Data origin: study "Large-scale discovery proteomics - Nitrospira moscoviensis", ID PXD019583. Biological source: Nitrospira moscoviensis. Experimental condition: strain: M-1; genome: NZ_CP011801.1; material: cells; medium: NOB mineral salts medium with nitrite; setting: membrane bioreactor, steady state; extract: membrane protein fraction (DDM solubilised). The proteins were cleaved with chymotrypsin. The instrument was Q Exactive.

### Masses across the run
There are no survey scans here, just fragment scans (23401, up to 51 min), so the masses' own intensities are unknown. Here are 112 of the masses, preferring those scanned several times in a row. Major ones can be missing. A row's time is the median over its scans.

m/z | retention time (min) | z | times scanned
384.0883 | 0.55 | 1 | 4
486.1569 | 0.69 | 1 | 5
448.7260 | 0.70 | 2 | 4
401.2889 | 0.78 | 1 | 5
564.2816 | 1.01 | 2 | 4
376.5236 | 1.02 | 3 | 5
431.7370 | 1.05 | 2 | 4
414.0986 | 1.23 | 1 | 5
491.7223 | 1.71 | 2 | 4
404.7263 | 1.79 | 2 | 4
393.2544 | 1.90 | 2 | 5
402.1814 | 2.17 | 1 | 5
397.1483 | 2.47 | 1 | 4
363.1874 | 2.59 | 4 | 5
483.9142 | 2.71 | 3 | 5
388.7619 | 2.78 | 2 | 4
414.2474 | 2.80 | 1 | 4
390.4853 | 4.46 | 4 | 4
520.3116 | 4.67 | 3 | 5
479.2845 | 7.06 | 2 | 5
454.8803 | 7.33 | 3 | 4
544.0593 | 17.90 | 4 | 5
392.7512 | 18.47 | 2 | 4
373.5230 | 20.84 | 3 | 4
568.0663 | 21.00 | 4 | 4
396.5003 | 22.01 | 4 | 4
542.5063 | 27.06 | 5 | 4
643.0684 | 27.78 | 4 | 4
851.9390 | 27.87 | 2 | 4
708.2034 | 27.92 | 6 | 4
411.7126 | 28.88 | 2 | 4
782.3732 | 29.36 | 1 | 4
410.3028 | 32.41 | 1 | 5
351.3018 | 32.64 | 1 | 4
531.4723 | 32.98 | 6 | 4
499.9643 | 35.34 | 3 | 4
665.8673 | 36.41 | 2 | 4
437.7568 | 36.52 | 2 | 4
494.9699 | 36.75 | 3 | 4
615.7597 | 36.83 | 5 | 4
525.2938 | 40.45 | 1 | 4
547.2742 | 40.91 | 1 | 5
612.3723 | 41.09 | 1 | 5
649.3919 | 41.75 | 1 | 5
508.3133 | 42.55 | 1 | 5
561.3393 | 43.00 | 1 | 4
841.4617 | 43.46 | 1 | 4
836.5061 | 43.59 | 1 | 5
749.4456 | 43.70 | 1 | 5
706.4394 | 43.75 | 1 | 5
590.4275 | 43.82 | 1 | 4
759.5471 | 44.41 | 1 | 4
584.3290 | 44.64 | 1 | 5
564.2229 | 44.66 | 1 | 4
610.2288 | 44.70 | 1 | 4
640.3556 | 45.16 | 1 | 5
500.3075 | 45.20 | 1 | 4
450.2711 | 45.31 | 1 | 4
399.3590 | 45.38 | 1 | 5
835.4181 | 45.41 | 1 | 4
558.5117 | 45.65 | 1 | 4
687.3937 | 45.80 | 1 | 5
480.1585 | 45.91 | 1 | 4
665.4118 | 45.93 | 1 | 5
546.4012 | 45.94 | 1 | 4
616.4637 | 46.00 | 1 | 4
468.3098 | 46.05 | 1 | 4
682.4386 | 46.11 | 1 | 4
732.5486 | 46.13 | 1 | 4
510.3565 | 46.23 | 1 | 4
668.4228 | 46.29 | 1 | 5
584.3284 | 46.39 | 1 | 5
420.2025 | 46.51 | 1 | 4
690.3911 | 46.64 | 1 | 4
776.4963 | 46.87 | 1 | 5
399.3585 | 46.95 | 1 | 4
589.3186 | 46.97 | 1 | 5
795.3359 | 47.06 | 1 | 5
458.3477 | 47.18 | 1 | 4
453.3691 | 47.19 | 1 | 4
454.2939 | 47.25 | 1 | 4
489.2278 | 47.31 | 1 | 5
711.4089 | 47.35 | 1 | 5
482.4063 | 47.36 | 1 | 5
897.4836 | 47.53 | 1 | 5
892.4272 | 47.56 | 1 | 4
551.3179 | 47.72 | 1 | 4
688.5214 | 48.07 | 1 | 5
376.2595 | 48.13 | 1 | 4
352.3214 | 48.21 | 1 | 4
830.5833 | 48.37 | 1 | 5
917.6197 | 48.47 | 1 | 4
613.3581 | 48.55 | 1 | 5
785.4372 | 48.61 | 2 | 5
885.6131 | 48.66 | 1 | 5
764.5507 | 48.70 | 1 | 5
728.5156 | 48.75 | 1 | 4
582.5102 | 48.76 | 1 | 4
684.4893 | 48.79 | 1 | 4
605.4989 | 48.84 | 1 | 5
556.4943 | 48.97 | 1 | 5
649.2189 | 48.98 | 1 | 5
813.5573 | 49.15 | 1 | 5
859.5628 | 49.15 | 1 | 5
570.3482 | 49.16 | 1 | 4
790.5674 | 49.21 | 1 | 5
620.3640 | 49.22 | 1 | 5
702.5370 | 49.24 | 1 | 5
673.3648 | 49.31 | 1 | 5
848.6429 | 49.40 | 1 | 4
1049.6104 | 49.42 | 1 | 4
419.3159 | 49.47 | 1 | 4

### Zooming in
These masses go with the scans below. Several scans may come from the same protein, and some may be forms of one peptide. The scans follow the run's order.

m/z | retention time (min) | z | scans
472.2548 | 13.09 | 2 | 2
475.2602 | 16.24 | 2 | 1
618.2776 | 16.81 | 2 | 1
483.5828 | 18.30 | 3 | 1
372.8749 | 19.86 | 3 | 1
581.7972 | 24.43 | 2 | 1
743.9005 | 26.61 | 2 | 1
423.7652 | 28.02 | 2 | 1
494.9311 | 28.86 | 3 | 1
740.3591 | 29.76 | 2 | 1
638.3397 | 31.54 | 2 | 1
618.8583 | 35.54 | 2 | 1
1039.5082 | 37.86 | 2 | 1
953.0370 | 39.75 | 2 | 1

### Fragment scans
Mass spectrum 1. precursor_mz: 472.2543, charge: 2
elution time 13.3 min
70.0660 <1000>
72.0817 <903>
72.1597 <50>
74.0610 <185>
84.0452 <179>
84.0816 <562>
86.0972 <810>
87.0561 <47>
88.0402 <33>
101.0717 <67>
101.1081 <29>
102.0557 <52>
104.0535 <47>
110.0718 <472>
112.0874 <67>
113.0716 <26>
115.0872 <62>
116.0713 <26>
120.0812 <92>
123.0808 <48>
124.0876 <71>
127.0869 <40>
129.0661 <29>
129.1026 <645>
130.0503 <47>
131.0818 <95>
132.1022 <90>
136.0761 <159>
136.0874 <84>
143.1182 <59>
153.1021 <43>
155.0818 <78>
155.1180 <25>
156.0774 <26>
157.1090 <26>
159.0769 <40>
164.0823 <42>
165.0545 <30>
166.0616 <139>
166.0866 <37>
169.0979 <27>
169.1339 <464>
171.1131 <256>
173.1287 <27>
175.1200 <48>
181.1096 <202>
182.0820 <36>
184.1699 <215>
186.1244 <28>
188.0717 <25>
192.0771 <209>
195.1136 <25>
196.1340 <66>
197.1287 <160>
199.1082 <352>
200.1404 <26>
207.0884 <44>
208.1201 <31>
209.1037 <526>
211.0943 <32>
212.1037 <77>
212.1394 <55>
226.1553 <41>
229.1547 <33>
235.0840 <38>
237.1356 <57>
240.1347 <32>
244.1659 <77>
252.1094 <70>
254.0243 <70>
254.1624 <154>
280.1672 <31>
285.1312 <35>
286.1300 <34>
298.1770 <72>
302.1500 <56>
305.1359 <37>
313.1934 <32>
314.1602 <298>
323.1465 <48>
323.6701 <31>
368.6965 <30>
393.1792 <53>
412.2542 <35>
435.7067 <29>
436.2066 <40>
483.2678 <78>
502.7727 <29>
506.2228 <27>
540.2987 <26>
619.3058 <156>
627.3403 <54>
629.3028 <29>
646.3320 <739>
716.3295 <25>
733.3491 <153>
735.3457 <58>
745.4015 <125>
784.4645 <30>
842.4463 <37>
Fragment matches:
m/z 182.08: y1+
m/z 393.18: y3+
m/z 646.33: y5+
m/z 323.67: y5++
m/z 745.40: y6+
m/z 842.45: y7+
m/z 199.11: b2+
m/z 298.18: b3+
m/z 629.30: y5-NH3+
m/z 280.17: b3-H2O+
m/z 74.06: a1+
m/z 171.11: a2+
m/z 70.07: imm. P
m/z 72.08: imm. V
m/z 87.06: imm. N
m/z 112.09: imm. R-NH3
m/z 136.08: imm. Y
Best match: TPVPRPNY
Reliability: confident

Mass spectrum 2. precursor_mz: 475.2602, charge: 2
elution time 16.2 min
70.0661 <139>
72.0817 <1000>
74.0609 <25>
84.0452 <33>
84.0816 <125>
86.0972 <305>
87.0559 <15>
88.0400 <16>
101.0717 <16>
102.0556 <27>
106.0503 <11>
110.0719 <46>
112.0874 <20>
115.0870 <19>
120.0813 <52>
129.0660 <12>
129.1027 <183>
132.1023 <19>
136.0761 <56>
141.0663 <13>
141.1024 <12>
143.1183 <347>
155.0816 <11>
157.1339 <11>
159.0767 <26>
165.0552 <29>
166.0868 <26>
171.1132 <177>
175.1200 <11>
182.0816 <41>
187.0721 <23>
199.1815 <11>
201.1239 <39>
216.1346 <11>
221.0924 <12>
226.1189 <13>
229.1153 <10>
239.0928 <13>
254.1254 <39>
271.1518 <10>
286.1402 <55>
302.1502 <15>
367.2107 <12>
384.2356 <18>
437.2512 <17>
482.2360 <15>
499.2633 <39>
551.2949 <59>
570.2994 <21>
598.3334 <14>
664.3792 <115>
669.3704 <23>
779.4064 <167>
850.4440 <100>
Fragment matches:
m/z 182.08: y1+
m/z 437.25: y3+
m/z 551.29: y4+
m/z 664.38: y5+
m/z 779.41: y6+
m/z 850.44: y7+
m/z 171.11: b2+
m/z 286.14: b3+
m/z 669.37: b6+
m/z 143.12: a2+
m/z 159.08: int(AD-CO)
m/z 187.07: int(AD)
m/z 271.15: int(NR)
m/z 384.24: int(LNR)
m/z 499.26: int(DLNR)
m/z 72.08: imm. V
m/z 86.10: imm. L/I
m/z 87.06: imm. N
m/z 88.04: imm. D
m/z 112.09: imm. R-NH3
m/z 136.08: imm. Y
Best match: VADLNRVY
Reliability: confident

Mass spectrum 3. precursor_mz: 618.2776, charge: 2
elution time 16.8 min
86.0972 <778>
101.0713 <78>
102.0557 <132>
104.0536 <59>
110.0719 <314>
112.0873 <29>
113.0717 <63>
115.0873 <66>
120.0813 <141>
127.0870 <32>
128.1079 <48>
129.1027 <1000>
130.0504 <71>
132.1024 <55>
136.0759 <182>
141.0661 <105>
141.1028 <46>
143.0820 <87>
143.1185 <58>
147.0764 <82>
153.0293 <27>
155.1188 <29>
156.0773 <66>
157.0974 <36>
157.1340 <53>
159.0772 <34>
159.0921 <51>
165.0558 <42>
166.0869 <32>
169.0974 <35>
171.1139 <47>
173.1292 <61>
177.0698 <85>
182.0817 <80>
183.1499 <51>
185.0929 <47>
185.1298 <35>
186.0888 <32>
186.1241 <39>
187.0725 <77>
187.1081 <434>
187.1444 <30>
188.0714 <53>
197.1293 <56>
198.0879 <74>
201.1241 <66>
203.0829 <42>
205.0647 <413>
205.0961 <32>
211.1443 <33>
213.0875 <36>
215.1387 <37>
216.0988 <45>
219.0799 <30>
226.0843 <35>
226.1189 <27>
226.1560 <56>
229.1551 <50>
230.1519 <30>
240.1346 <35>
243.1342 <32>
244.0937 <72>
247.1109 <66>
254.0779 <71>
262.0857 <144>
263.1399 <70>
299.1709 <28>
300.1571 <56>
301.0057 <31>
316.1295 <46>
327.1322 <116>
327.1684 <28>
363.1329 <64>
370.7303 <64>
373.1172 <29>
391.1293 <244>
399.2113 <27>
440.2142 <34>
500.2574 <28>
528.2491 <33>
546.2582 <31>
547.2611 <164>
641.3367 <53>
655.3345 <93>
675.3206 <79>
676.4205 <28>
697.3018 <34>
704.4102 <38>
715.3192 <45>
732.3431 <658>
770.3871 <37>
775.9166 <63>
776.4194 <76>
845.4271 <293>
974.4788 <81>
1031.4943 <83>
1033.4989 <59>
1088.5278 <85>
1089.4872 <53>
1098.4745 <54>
Fragment matches:
m/z 205.10: y1+
m/z 547.26: y4+
m/z 675.32: y5+
m/z 732.34: y6+
m/z 845.43: y7+
m/z 974.48: y8+
m/z 1031.49: y9+
m/z 205.06: b2+
m/z 262.09: b3+
m/z 391.13: b4+
m/z 316.13: y2-H2O+
m/z 715.32: y6-NH3+
m/z 141.07: b2-CH4SO+
m/z 198.09: b3-CH4SO+
m/z 327.13: b4-CH4SO+
m/z 373.12: b4-H2O+
m/z 440.21: b5-CH4SO+
m/z 177.07: a2+
m/z 363.13: a4+
m/z 226.08: int(GGE-H2O)
m/z 244.09: int(GGE)
m/z 299.17: int(IGQ)
m/z 300.16: int(GEI)
m/z 399.21: int(GQGR)
m/z 86.10: imm. L/I
m/z 101.07: imm. Q
m/z 102.06: imm. E
m/z 104.05: imm. M
m/z 112.09: imm. R-NH3
m/z 159.09: imm. W
Best match: M[+15.9949]GGEIGQGREW
Reliability: confident

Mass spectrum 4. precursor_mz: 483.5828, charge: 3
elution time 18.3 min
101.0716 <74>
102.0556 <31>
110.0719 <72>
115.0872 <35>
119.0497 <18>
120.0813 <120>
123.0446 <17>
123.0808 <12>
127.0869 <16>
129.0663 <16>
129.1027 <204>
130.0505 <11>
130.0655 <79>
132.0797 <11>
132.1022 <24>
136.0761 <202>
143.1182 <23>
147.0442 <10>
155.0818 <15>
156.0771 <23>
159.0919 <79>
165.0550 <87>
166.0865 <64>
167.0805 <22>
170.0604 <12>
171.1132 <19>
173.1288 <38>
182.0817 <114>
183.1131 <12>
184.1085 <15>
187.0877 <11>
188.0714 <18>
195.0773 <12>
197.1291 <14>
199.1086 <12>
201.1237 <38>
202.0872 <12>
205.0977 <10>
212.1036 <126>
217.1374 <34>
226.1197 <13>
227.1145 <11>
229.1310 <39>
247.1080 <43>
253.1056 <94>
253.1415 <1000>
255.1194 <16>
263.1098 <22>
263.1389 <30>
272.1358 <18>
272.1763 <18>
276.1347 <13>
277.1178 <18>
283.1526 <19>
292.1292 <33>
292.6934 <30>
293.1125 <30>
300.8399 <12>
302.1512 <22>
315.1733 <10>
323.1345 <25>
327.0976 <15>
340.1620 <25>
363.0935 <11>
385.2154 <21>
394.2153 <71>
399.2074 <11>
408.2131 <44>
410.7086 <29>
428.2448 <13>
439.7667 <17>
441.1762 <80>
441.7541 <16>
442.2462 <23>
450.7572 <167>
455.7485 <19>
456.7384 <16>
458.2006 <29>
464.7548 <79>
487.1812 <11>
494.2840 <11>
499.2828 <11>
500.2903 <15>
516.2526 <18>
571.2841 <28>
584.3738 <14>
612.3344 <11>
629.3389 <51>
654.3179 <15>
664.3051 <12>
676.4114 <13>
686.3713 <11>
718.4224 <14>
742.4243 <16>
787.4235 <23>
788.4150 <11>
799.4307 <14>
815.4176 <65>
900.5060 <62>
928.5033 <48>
Fragment matches:
m/z 182.08: y1+
m/z 500.29: b5+
m/z 629.34: b6+
m/z 315.17: b6++
m/z 815.42: b7+
m/z 408.21: b7++
m/z 928.50: b8+
m/z 464.75: b8++
m/z 292.13: y2-H2O+
m/z 293.11: y2-NH3+
m/z 227.11: b2-NH3+
m/z 399.21: b7-H2O++
m/z 455.75: b8-H2O++
m/z 787.42: a7+
m/z 900.51: a8+
m/z 101.07: imm. Q
m/z 102.06: imm. E
m/z 136.08: imm. Y
m/z 159.09: imm. W
Best match: SRKAGEWIPNQY
Reliability: probable

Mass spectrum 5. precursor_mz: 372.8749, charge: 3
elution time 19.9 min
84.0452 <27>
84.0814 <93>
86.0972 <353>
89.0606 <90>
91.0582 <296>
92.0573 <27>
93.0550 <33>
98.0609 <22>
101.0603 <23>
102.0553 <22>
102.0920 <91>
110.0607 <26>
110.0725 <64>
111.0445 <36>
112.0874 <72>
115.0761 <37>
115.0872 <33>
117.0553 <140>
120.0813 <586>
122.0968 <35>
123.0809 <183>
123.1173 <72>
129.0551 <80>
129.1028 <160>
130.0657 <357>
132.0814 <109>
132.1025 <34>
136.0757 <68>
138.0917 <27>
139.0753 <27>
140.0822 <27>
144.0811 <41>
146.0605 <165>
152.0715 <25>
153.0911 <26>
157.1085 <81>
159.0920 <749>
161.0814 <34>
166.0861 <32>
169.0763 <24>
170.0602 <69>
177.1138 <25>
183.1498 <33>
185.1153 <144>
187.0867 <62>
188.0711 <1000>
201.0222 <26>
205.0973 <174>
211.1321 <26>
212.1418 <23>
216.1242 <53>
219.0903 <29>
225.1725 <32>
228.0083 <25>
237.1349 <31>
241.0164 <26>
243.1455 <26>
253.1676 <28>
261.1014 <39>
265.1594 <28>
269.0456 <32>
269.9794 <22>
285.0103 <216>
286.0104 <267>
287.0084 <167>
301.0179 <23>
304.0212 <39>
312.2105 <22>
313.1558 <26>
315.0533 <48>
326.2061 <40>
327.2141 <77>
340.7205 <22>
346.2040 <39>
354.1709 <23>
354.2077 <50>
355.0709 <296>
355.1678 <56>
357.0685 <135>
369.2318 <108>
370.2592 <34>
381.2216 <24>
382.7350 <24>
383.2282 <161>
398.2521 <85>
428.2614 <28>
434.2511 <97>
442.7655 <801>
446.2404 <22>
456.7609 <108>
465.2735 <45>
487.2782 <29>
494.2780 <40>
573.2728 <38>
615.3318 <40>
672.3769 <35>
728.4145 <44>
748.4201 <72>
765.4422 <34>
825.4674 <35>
Fragment matches:
m/z 205.10: y1+
m/z 327.21: b3+
m/z 398.25: b4+
m/z 326.21: b6++
m/z 765.44: b8+
m/z 383.23: b8++
m/z 456.76: b9++
m/z 187.09: y1-H2O+
m/z 253.17: b2-NH3+
m/z 381.22: b4-NH3+
m/z 346.20: b7-NH3++
m/z 748.42: b8-NH3+
m/z 370.26: a4+
m/z 86.10: imm. L/I
m/z 112.09: imm. R-NH3
m/z 120.08: imm. F
m/z 159.09: imm. W
Best match: RLGAPRGGFW
Reliability: probable

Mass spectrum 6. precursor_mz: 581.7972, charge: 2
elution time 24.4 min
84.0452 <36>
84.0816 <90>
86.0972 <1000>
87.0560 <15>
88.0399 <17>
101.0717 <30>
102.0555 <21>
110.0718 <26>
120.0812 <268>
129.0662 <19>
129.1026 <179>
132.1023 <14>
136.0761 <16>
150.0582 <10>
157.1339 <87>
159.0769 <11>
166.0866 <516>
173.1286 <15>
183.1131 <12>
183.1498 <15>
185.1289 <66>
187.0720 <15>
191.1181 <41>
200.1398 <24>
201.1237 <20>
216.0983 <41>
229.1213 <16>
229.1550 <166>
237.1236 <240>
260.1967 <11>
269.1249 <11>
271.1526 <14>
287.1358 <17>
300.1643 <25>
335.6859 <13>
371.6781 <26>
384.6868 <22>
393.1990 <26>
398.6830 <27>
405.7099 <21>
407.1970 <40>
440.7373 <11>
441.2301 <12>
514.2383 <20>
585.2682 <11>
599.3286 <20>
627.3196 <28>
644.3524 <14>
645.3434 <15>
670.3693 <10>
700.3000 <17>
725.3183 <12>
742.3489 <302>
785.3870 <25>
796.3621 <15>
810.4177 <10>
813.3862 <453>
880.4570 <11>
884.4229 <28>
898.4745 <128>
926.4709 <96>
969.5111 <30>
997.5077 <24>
Fragment matches:
m/z 166.09: y1+
m/z 237.12: y2+
m/z 271.15: b3+
m/z 514.24: b5+
m/z 627.32: b6+
m/z 742.35: b7+
m/z 371.68: b7++
m/z 813.39: b8+
m/z 407.20: b8++
m/z 926.47: b9+
m/z 997.51: b10+
m/z 725.32: b7-NH3+
m/z 796.36: b8-NH3+
m/z 398.68: b8-NH3++
m/z 87.06: a2+
m/z 599.33: a6+
m/z 785.39: a8+
m/z 898.47: a9+
m/z 969.51: a10+
m/z 157.13: int(AI-CO)
m/z 159.08: int(DA-CO)
m/z 185.13: int(AI)
m/z 187.07: int(DA)
m/z 84.05: imm. E-H2O
m/z 86.10: imm. L/I
m/z 88.04: imm. D
m/z 102.06: imm. E
m/z 120.08: imm. F
Best match: GGRENLDAIAF
Reliability: confident

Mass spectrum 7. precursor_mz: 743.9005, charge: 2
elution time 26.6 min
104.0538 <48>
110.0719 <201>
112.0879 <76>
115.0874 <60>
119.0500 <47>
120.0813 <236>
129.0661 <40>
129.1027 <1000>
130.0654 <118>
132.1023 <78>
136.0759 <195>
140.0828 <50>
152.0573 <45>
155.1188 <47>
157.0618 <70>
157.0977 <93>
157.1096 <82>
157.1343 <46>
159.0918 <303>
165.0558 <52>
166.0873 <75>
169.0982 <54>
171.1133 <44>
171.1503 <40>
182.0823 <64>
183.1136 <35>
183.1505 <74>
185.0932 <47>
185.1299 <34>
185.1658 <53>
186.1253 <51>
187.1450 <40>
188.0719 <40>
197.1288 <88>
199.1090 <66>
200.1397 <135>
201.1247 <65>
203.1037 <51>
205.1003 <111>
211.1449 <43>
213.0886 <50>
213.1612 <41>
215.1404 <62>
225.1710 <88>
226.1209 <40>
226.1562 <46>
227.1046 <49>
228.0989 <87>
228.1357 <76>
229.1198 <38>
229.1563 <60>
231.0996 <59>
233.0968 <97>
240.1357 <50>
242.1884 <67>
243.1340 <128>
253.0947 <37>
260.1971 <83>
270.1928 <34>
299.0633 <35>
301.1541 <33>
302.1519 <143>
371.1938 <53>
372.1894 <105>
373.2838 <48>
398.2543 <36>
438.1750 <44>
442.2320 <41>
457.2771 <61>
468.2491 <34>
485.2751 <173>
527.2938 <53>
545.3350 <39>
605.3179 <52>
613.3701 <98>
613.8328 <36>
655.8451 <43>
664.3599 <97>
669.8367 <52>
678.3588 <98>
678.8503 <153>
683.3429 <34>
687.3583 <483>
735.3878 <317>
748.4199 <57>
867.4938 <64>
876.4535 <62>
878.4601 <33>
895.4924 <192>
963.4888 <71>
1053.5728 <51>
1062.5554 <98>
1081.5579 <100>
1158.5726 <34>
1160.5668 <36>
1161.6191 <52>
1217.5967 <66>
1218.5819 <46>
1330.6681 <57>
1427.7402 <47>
Fragment matches: none
Best match: no reliable match

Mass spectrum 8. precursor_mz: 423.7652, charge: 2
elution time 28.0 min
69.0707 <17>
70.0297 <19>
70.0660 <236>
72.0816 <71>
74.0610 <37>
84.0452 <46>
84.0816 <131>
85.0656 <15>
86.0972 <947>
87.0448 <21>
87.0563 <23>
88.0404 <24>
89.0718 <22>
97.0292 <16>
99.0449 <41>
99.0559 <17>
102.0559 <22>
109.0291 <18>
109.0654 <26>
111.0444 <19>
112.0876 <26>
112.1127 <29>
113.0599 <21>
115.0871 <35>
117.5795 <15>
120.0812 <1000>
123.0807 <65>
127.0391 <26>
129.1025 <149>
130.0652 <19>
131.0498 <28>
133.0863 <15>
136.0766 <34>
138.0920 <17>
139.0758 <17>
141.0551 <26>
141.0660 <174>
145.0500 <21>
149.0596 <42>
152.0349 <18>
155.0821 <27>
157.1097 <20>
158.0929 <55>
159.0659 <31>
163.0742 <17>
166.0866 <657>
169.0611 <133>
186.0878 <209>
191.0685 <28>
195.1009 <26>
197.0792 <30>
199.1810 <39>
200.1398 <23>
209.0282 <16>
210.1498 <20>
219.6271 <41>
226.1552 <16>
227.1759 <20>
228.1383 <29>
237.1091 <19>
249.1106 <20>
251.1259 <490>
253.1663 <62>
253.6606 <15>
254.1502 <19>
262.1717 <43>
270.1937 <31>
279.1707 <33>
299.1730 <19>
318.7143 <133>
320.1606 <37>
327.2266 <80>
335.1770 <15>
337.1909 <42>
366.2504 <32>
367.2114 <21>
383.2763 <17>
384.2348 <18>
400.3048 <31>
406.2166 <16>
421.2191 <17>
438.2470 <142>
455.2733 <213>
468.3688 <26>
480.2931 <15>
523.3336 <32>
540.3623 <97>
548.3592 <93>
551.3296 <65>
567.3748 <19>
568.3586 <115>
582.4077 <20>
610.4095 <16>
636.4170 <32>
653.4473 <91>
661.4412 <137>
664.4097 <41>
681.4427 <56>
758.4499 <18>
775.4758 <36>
Fragment matches:
m/z 166.09: y1+
m/z 279.17: y2+
m/z 548.36: y4+
m/z 661.44: y5+
m/z 186.09: b2+
m/z 299.17: b3+
m/z 455.27: b4+
m/z 228.14: b4++
m/z 568.36: b5+
m/z 681.44: b6+
m/z 169.06: b2-NH3+
m/z 438.25: b4-NH3+
m/z 219.63: b4-NH3++
m/z 551.33: b5-NH3+
m/z 664.41: b6-NH3+
m/z 158.09: a2+
m/z 540.36: a5+
m/z 653.45: a6+
m/z 199.18: int(LL-CO)
m/z 227.18: int(LL)
m/z 270.19: int(LR)
m/z 383.28: int(LRL)
m/z 384.23: int(NLR)
m/z 86.10: imm. L/I
m/z 87.06: imm. N
m/z 112.09: imm. R-NH3
m/z 120.08: imm. F
Best match: ANLRLLF
Reliability: confident

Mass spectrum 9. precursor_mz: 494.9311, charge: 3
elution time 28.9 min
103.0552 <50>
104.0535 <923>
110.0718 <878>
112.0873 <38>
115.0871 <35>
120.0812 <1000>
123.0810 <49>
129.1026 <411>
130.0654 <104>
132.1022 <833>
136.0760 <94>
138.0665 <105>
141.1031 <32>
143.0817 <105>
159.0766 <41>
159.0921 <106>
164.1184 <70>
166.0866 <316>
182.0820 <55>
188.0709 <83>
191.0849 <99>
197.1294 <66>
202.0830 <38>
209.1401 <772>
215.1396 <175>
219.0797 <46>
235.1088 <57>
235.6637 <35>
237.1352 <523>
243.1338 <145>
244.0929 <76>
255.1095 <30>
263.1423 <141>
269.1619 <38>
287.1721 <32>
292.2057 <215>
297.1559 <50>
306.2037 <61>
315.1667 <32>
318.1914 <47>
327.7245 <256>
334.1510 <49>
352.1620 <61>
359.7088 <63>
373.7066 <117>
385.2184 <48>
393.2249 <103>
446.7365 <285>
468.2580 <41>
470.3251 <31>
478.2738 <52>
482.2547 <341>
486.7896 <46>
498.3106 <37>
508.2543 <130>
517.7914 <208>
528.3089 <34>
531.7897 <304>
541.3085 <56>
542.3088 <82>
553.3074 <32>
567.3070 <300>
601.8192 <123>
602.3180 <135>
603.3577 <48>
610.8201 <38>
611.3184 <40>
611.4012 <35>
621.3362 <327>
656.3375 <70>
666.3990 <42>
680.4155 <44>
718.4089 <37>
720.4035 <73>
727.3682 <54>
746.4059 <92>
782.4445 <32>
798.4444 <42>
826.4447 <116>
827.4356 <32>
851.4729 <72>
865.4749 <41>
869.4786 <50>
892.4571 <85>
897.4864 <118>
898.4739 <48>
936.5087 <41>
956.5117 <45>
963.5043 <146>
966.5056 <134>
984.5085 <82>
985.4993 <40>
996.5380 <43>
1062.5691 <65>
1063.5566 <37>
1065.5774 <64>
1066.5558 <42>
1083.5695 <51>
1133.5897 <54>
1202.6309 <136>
Fragment matches:
m/z 132.10: y1+
m/z 263.14: y2+
m/z 237.14: b2+
m/z 352.16: b3+
m/z 892.46: b8+
m/z 446.74: b8++
m/z 963.50: b9+
m/z 482.25: b9++
m/z 1062.57: b10+
m/z 531.79: b10++
m/z 567.31: b11++
m/z 610.82: b12++
m/z 334.15: b3-H2O+
m/z 1202.63: b12-H2O+
m/z 601.82: b12-H2O++
m/z 209.14: a2+
m/z 159.08: int(AS)
m/z 191.08: int(SM-CO)
m/z 219.08: int(SM)
m/z 104.05: imm. M
m/z 110.07: imm. H
m/z 112.09: imm. R-NH3
m/z 602.32: b12-H2O++ iso1
m/z 611.32: b12++ iso1
Best match: HVDGIRVDAVASML
Reliability: confident

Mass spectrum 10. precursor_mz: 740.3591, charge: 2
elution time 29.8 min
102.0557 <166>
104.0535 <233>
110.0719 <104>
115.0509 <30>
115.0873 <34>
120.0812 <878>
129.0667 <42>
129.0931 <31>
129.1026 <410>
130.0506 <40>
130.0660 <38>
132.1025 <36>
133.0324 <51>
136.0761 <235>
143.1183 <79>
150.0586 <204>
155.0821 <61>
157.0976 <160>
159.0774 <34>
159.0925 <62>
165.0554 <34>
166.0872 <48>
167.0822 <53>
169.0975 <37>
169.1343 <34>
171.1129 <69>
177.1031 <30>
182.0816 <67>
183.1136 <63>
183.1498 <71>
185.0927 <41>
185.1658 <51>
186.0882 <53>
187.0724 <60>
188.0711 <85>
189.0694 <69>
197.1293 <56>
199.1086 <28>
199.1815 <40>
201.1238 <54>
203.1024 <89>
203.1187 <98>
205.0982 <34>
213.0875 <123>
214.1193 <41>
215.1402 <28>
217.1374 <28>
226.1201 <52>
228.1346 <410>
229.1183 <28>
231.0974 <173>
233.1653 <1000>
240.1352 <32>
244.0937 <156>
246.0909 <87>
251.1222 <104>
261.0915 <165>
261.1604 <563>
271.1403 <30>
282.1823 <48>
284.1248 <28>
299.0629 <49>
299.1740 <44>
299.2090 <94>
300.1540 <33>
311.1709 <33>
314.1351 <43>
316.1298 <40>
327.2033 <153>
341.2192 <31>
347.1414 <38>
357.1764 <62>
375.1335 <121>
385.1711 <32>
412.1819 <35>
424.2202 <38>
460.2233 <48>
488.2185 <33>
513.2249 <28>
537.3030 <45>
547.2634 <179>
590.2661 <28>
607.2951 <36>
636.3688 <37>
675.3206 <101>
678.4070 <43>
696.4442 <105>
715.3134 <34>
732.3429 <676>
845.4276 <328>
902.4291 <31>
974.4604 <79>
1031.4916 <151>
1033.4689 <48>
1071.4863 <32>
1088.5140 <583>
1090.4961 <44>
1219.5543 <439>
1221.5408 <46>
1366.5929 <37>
Relative to scan 3, the neutral mass is about 244.16 Da heavier. The peaks in common include scan 3's y1+, y4+, y5+, y6+, y7+ and y9+.
Fragment matches:
m/z 205.10: y1+
m/z 547.26: y4+
m/z 675.32: y5+
m/z 732.34: y6+
m/z 845.43: y7+
m/z 1031.49: y9+
m/z 1088.51: y10+
m/z 1219.55: y11+
m/z 261.16: b2+
m/z 316.13: y2-H2O+
m/z 715.31: y6-NH3+
m/z 1071.49: y10-NH3+
m/z 233.17: a2+
m/z 115.05: int(GG)
m/z 143.12: int(IG-CO)
m/z 159.08: int(GE-CO)
m/z 171.11: int(IG)
m/z 186.09: int(GQ)
m/z 187.07: int(GE)
m/z 189.07: int(MG)
m/z 244.09: int(GGE)
m/z 246.09: int(MGG)
m/z 299.17: int(IGQ)
m/z 300.15: int(GEI)
m/z 357.18: int(GGEI)
m/z 375.13: int(MGGE)
m/z 102.06: imm. E
m/z 104.05: imm. M
m/z 120.08: imm. F
m/z 159.09: imm. W
Best match: LFMGGEIGQGREW
Reliability: confident

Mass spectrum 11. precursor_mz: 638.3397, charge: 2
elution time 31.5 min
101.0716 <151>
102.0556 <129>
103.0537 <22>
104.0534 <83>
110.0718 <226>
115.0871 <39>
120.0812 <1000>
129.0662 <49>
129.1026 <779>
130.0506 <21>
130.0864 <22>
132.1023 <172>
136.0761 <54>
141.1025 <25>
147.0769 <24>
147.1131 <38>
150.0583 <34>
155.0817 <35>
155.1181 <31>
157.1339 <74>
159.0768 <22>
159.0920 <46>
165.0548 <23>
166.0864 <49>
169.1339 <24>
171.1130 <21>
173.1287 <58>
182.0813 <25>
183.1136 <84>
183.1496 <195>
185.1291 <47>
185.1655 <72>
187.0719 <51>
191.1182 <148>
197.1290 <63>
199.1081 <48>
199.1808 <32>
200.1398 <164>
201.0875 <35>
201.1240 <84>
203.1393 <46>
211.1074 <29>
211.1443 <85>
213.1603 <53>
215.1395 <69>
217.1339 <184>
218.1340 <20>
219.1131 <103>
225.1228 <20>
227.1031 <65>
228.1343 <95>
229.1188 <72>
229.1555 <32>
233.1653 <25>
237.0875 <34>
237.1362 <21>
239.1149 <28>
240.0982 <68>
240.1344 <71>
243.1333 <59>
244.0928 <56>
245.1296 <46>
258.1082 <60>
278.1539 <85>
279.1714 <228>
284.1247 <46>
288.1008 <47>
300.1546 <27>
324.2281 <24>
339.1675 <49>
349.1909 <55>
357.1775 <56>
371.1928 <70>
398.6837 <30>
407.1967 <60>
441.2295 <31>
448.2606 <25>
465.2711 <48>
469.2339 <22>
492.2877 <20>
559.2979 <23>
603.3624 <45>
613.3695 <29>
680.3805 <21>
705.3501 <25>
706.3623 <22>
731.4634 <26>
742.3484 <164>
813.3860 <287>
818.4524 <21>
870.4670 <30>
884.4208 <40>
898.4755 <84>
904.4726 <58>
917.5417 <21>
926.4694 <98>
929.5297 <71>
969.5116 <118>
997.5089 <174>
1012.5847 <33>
Relative to scan 6, this peptide measures about 113.09 Da heavier. Shared peaks include that scan's b7+, b8+, b8++, b9+ and b10+. Moved by the same mass: that scan's y1+ to 279.17 (y2+ here).
Fragment matches:
m/z 132.10: y1+
m/z 279.17: y2+
m/z 742.35: b7+
m/z 813.39: b8+
m/z 407.20: b8++
m/z 926.47: b9+
m/z 997.51: b10+
m/z 398.68: b8-NH3++
m/z 898.48: a9+
m/z 969.51: a10+
m/z 300.15: int(LDA)
m/z 339.17: int(ENL-H2O)
m/z 357.18: int(ENL)
m/z 371.19: int(DAIA)
m/z 102.06: imm. E
m/z 120.08: imm. F
Best match: GGRENLDAIAFL
Reliability: probable

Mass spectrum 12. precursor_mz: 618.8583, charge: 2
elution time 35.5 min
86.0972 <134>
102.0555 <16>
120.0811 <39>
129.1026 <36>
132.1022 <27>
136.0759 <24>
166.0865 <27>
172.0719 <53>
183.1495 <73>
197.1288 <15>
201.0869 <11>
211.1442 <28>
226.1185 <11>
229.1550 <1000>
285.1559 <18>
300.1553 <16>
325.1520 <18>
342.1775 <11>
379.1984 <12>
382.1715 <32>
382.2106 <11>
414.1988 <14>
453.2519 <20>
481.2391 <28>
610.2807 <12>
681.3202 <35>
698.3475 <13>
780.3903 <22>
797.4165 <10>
Fragment matches:
m/z 132.10: y1+
m/z 229.16: y2+
m/z 172.07: b2+
m/z 285.16: b3+
m/z 342.18: b4+
m/z 698.35: b8+
m/z 797.42: b9+
m/z 211.14: y2-H2O+
m/z 325.15: b4-NH3+
m/z 382.17: b5-NH3+
m/z 481.24: b6-NH3+
m/z 610.28: b7-NH3+
m/z 681.32: b8-NH3+
m/z 780.39: b9-NH3+
m/z 197.13: int(VP)
m/z 201.09: int(EA)
m/z 300.16: int(VEA)
m/z 86.10: imm. L/I
m/z 102.06: imm. E
Best match: GNLGGVEAVPIPL via the M+1 peak
Reliability: confident

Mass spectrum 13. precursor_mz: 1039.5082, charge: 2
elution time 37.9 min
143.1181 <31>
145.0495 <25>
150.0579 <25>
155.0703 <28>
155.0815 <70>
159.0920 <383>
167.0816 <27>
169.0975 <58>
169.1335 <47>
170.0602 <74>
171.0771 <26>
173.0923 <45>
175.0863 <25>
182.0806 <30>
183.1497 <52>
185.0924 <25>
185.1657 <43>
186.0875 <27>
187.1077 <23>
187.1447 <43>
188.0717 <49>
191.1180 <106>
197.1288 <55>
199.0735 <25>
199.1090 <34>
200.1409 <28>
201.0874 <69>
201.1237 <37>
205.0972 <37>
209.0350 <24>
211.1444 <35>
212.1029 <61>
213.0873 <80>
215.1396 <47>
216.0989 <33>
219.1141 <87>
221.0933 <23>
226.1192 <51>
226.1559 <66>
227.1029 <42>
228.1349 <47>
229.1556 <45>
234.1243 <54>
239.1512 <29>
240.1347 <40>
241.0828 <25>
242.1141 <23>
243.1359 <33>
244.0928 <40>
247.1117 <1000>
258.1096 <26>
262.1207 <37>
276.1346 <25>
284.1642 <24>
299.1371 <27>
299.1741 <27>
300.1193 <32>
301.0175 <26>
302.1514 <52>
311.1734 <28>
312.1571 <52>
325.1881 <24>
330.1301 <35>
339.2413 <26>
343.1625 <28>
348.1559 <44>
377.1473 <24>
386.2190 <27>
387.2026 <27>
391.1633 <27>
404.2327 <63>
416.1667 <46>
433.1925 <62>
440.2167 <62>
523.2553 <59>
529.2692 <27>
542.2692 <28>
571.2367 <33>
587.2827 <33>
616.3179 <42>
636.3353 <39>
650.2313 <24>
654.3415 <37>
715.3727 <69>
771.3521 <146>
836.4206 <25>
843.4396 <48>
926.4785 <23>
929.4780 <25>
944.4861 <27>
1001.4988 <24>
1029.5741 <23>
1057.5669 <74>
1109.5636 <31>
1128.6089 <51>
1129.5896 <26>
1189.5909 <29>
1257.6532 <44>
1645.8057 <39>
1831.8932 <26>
Fragment matches:
m/z 150.06: y1+
m/z 247.11: y2+
m/z 433.19: y3+
m/z 404.23: b3+
m/z 715.37: b6+
m/z 843.44: b7+
m/z 944.49: b8+
m/z 1057.57: b9+
m/z 1128.61: b10+
m/z 1257.65: b11+
m/z 1645.81: b15+
m/z 1831.89: b16+
m/z 239.15: b2-H2O+
m/z 240.13: b2-NH3+
m/z 386.22: b3-H2O+
m/z 387.20: b3-NH3+
m/z 926.48: b8-H2O+
m/z 1029.57: a9+
m/z 312.16: int(PDV)
m/z 330.13: int(AEE)
m/z 343.16: int(DVQ)
m/z 440.22: int(PDVQ)
m/z 159.09: imm. W
Best match: KQFPDVQTIAEESTAWPM
Reliability: probable

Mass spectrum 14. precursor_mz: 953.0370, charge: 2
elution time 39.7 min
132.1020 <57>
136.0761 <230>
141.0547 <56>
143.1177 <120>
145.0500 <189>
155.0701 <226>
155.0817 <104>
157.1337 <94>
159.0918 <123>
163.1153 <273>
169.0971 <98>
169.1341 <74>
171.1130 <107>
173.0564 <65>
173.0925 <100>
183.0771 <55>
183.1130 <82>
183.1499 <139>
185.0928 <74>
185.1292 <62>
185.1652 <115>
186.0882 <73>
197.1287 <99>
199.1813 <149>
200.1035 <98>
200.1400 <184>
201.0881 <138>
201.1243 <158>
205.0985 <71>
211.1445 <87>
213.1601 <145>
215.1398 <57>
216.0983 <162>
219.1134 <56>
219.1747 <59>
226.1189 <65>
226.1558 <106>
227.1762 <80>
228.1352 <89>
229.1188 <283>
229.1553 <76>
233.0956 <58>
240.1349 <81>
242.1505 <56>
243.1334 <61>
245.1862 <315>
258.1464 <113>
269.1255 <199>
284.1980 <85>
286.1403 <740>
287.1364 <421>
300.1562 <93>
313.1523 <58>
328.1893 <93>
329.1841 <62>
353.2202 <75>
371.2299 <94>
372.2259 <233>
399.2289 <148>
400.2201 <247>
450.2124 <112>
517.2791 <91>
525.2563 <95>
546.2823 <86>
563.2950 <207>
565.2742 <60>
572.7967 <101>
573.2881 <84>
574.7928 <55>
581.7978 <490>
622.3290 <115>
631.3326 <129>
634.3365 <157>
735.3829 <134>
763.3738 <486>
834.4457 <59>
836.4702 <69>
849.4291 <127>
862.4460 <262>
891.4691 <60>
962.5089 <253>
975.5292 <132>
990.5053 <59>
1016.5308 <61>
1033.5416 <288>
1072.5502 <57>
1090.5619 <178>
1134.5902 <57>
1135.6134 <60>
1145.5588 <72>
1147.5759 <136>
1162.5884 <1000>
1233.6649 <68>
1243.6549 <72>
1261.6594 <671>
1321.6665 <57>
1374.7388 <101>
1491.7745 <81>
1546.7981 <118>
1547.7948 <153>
Fragment matches:
m/z 132.10: y1+
m/z 245.19: y2+
m/z 173.09: b2+
m/z 287.14: b3+
m/z 400.22: b4+
m/z 735.38: b7+
m/z 849.43: b8+
m/z 962.51: b9+
m/z 1033.54: b10+
m/z 517.28: b10++
m/z 1162.59: b11+
m/z 581.80: b11++
m/z 1261.66: b12+
m/z 631.33: b12++
m/z 1374.74: b13+
m/z 1546.80: b15+
m/z 227.18: y2-H2O+
m/z 155.08: b2-H2O+
m/z 269.13: b3-H2O+
m/z 1016.53: b10-NH3+
m/z 1145.56: b11-NH3+
m/z 572.80: b11-H2O++
m/z 573.29: b11-NH3++
m/z 1243.65: b12-H2O+
m/z 622.33: b12-H2O++
m/z 372.23: a4+
m/z 1134.59: a11+
m/z 1233.66: a12+
m/z 284.20: int(GLL)
m/z 286.14: int(IDG)
m/z 300.16: int(AEV)
m/z 328.19: int(VID)
m/z 329.18: int(TNI)
m/z 450.21: int(PTHN)
m/z 563.30: int(PTHNL)
m/z 634.34: int(PTHNLA)
m/z 1547.79: b15+ iso1
Best match: ATNIPTHNLAEVIDGLLL via the M+1 peak
Reliability: confident

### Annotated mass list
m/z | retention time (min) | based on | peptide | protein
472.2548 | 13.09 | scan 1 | TPVPRPNY | glgB
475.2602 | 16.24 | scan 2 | VADLNRVY | glgB
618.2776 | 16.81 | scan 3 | M[+15.9949]GGEIGQGREW | glgB
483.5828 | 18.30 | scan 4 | SRKAGEWIPNQY | glgB
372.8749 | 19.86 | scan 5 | RLGAPRGGFW | glgB
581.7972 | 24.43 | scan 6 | GGRENLDAIAF | glgB
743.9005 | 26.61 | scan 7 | unknown | -
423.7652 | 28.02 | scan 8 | ANLRLLF | glgB
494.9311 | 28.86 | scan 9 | HVDGIRVDAVASML | glgB
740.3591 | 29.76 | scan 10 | LFMGGEIGQGREW | glgB
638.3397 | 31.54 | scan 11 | GGRENLDAIAFL | glgB
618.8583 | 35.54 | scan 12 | GNLGGVEAVPIPL via the M+1 peak | glgB
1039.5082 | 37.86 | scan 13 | KQFPDVQTIAEESTAWPM | glgB
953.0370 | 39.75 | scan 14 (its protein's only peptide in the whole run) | ATNIPTHNLAEVIDGLLL via the M+1 peak | gyrA (rests on one peptide)

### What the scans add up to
- Scans 1, 2, 3, 4, 5, 6, 8, 9, 10, 11, 12 and 13: 12 peptides of 1,4-alpha-glucan branching enzyme GlgB (glgB, A0A0K2GH17). These scans cover residues 315-328, 333-356, 365-382, 465-471, 483-495, 518-525, 574-591 and 608-620 of its 645 residues.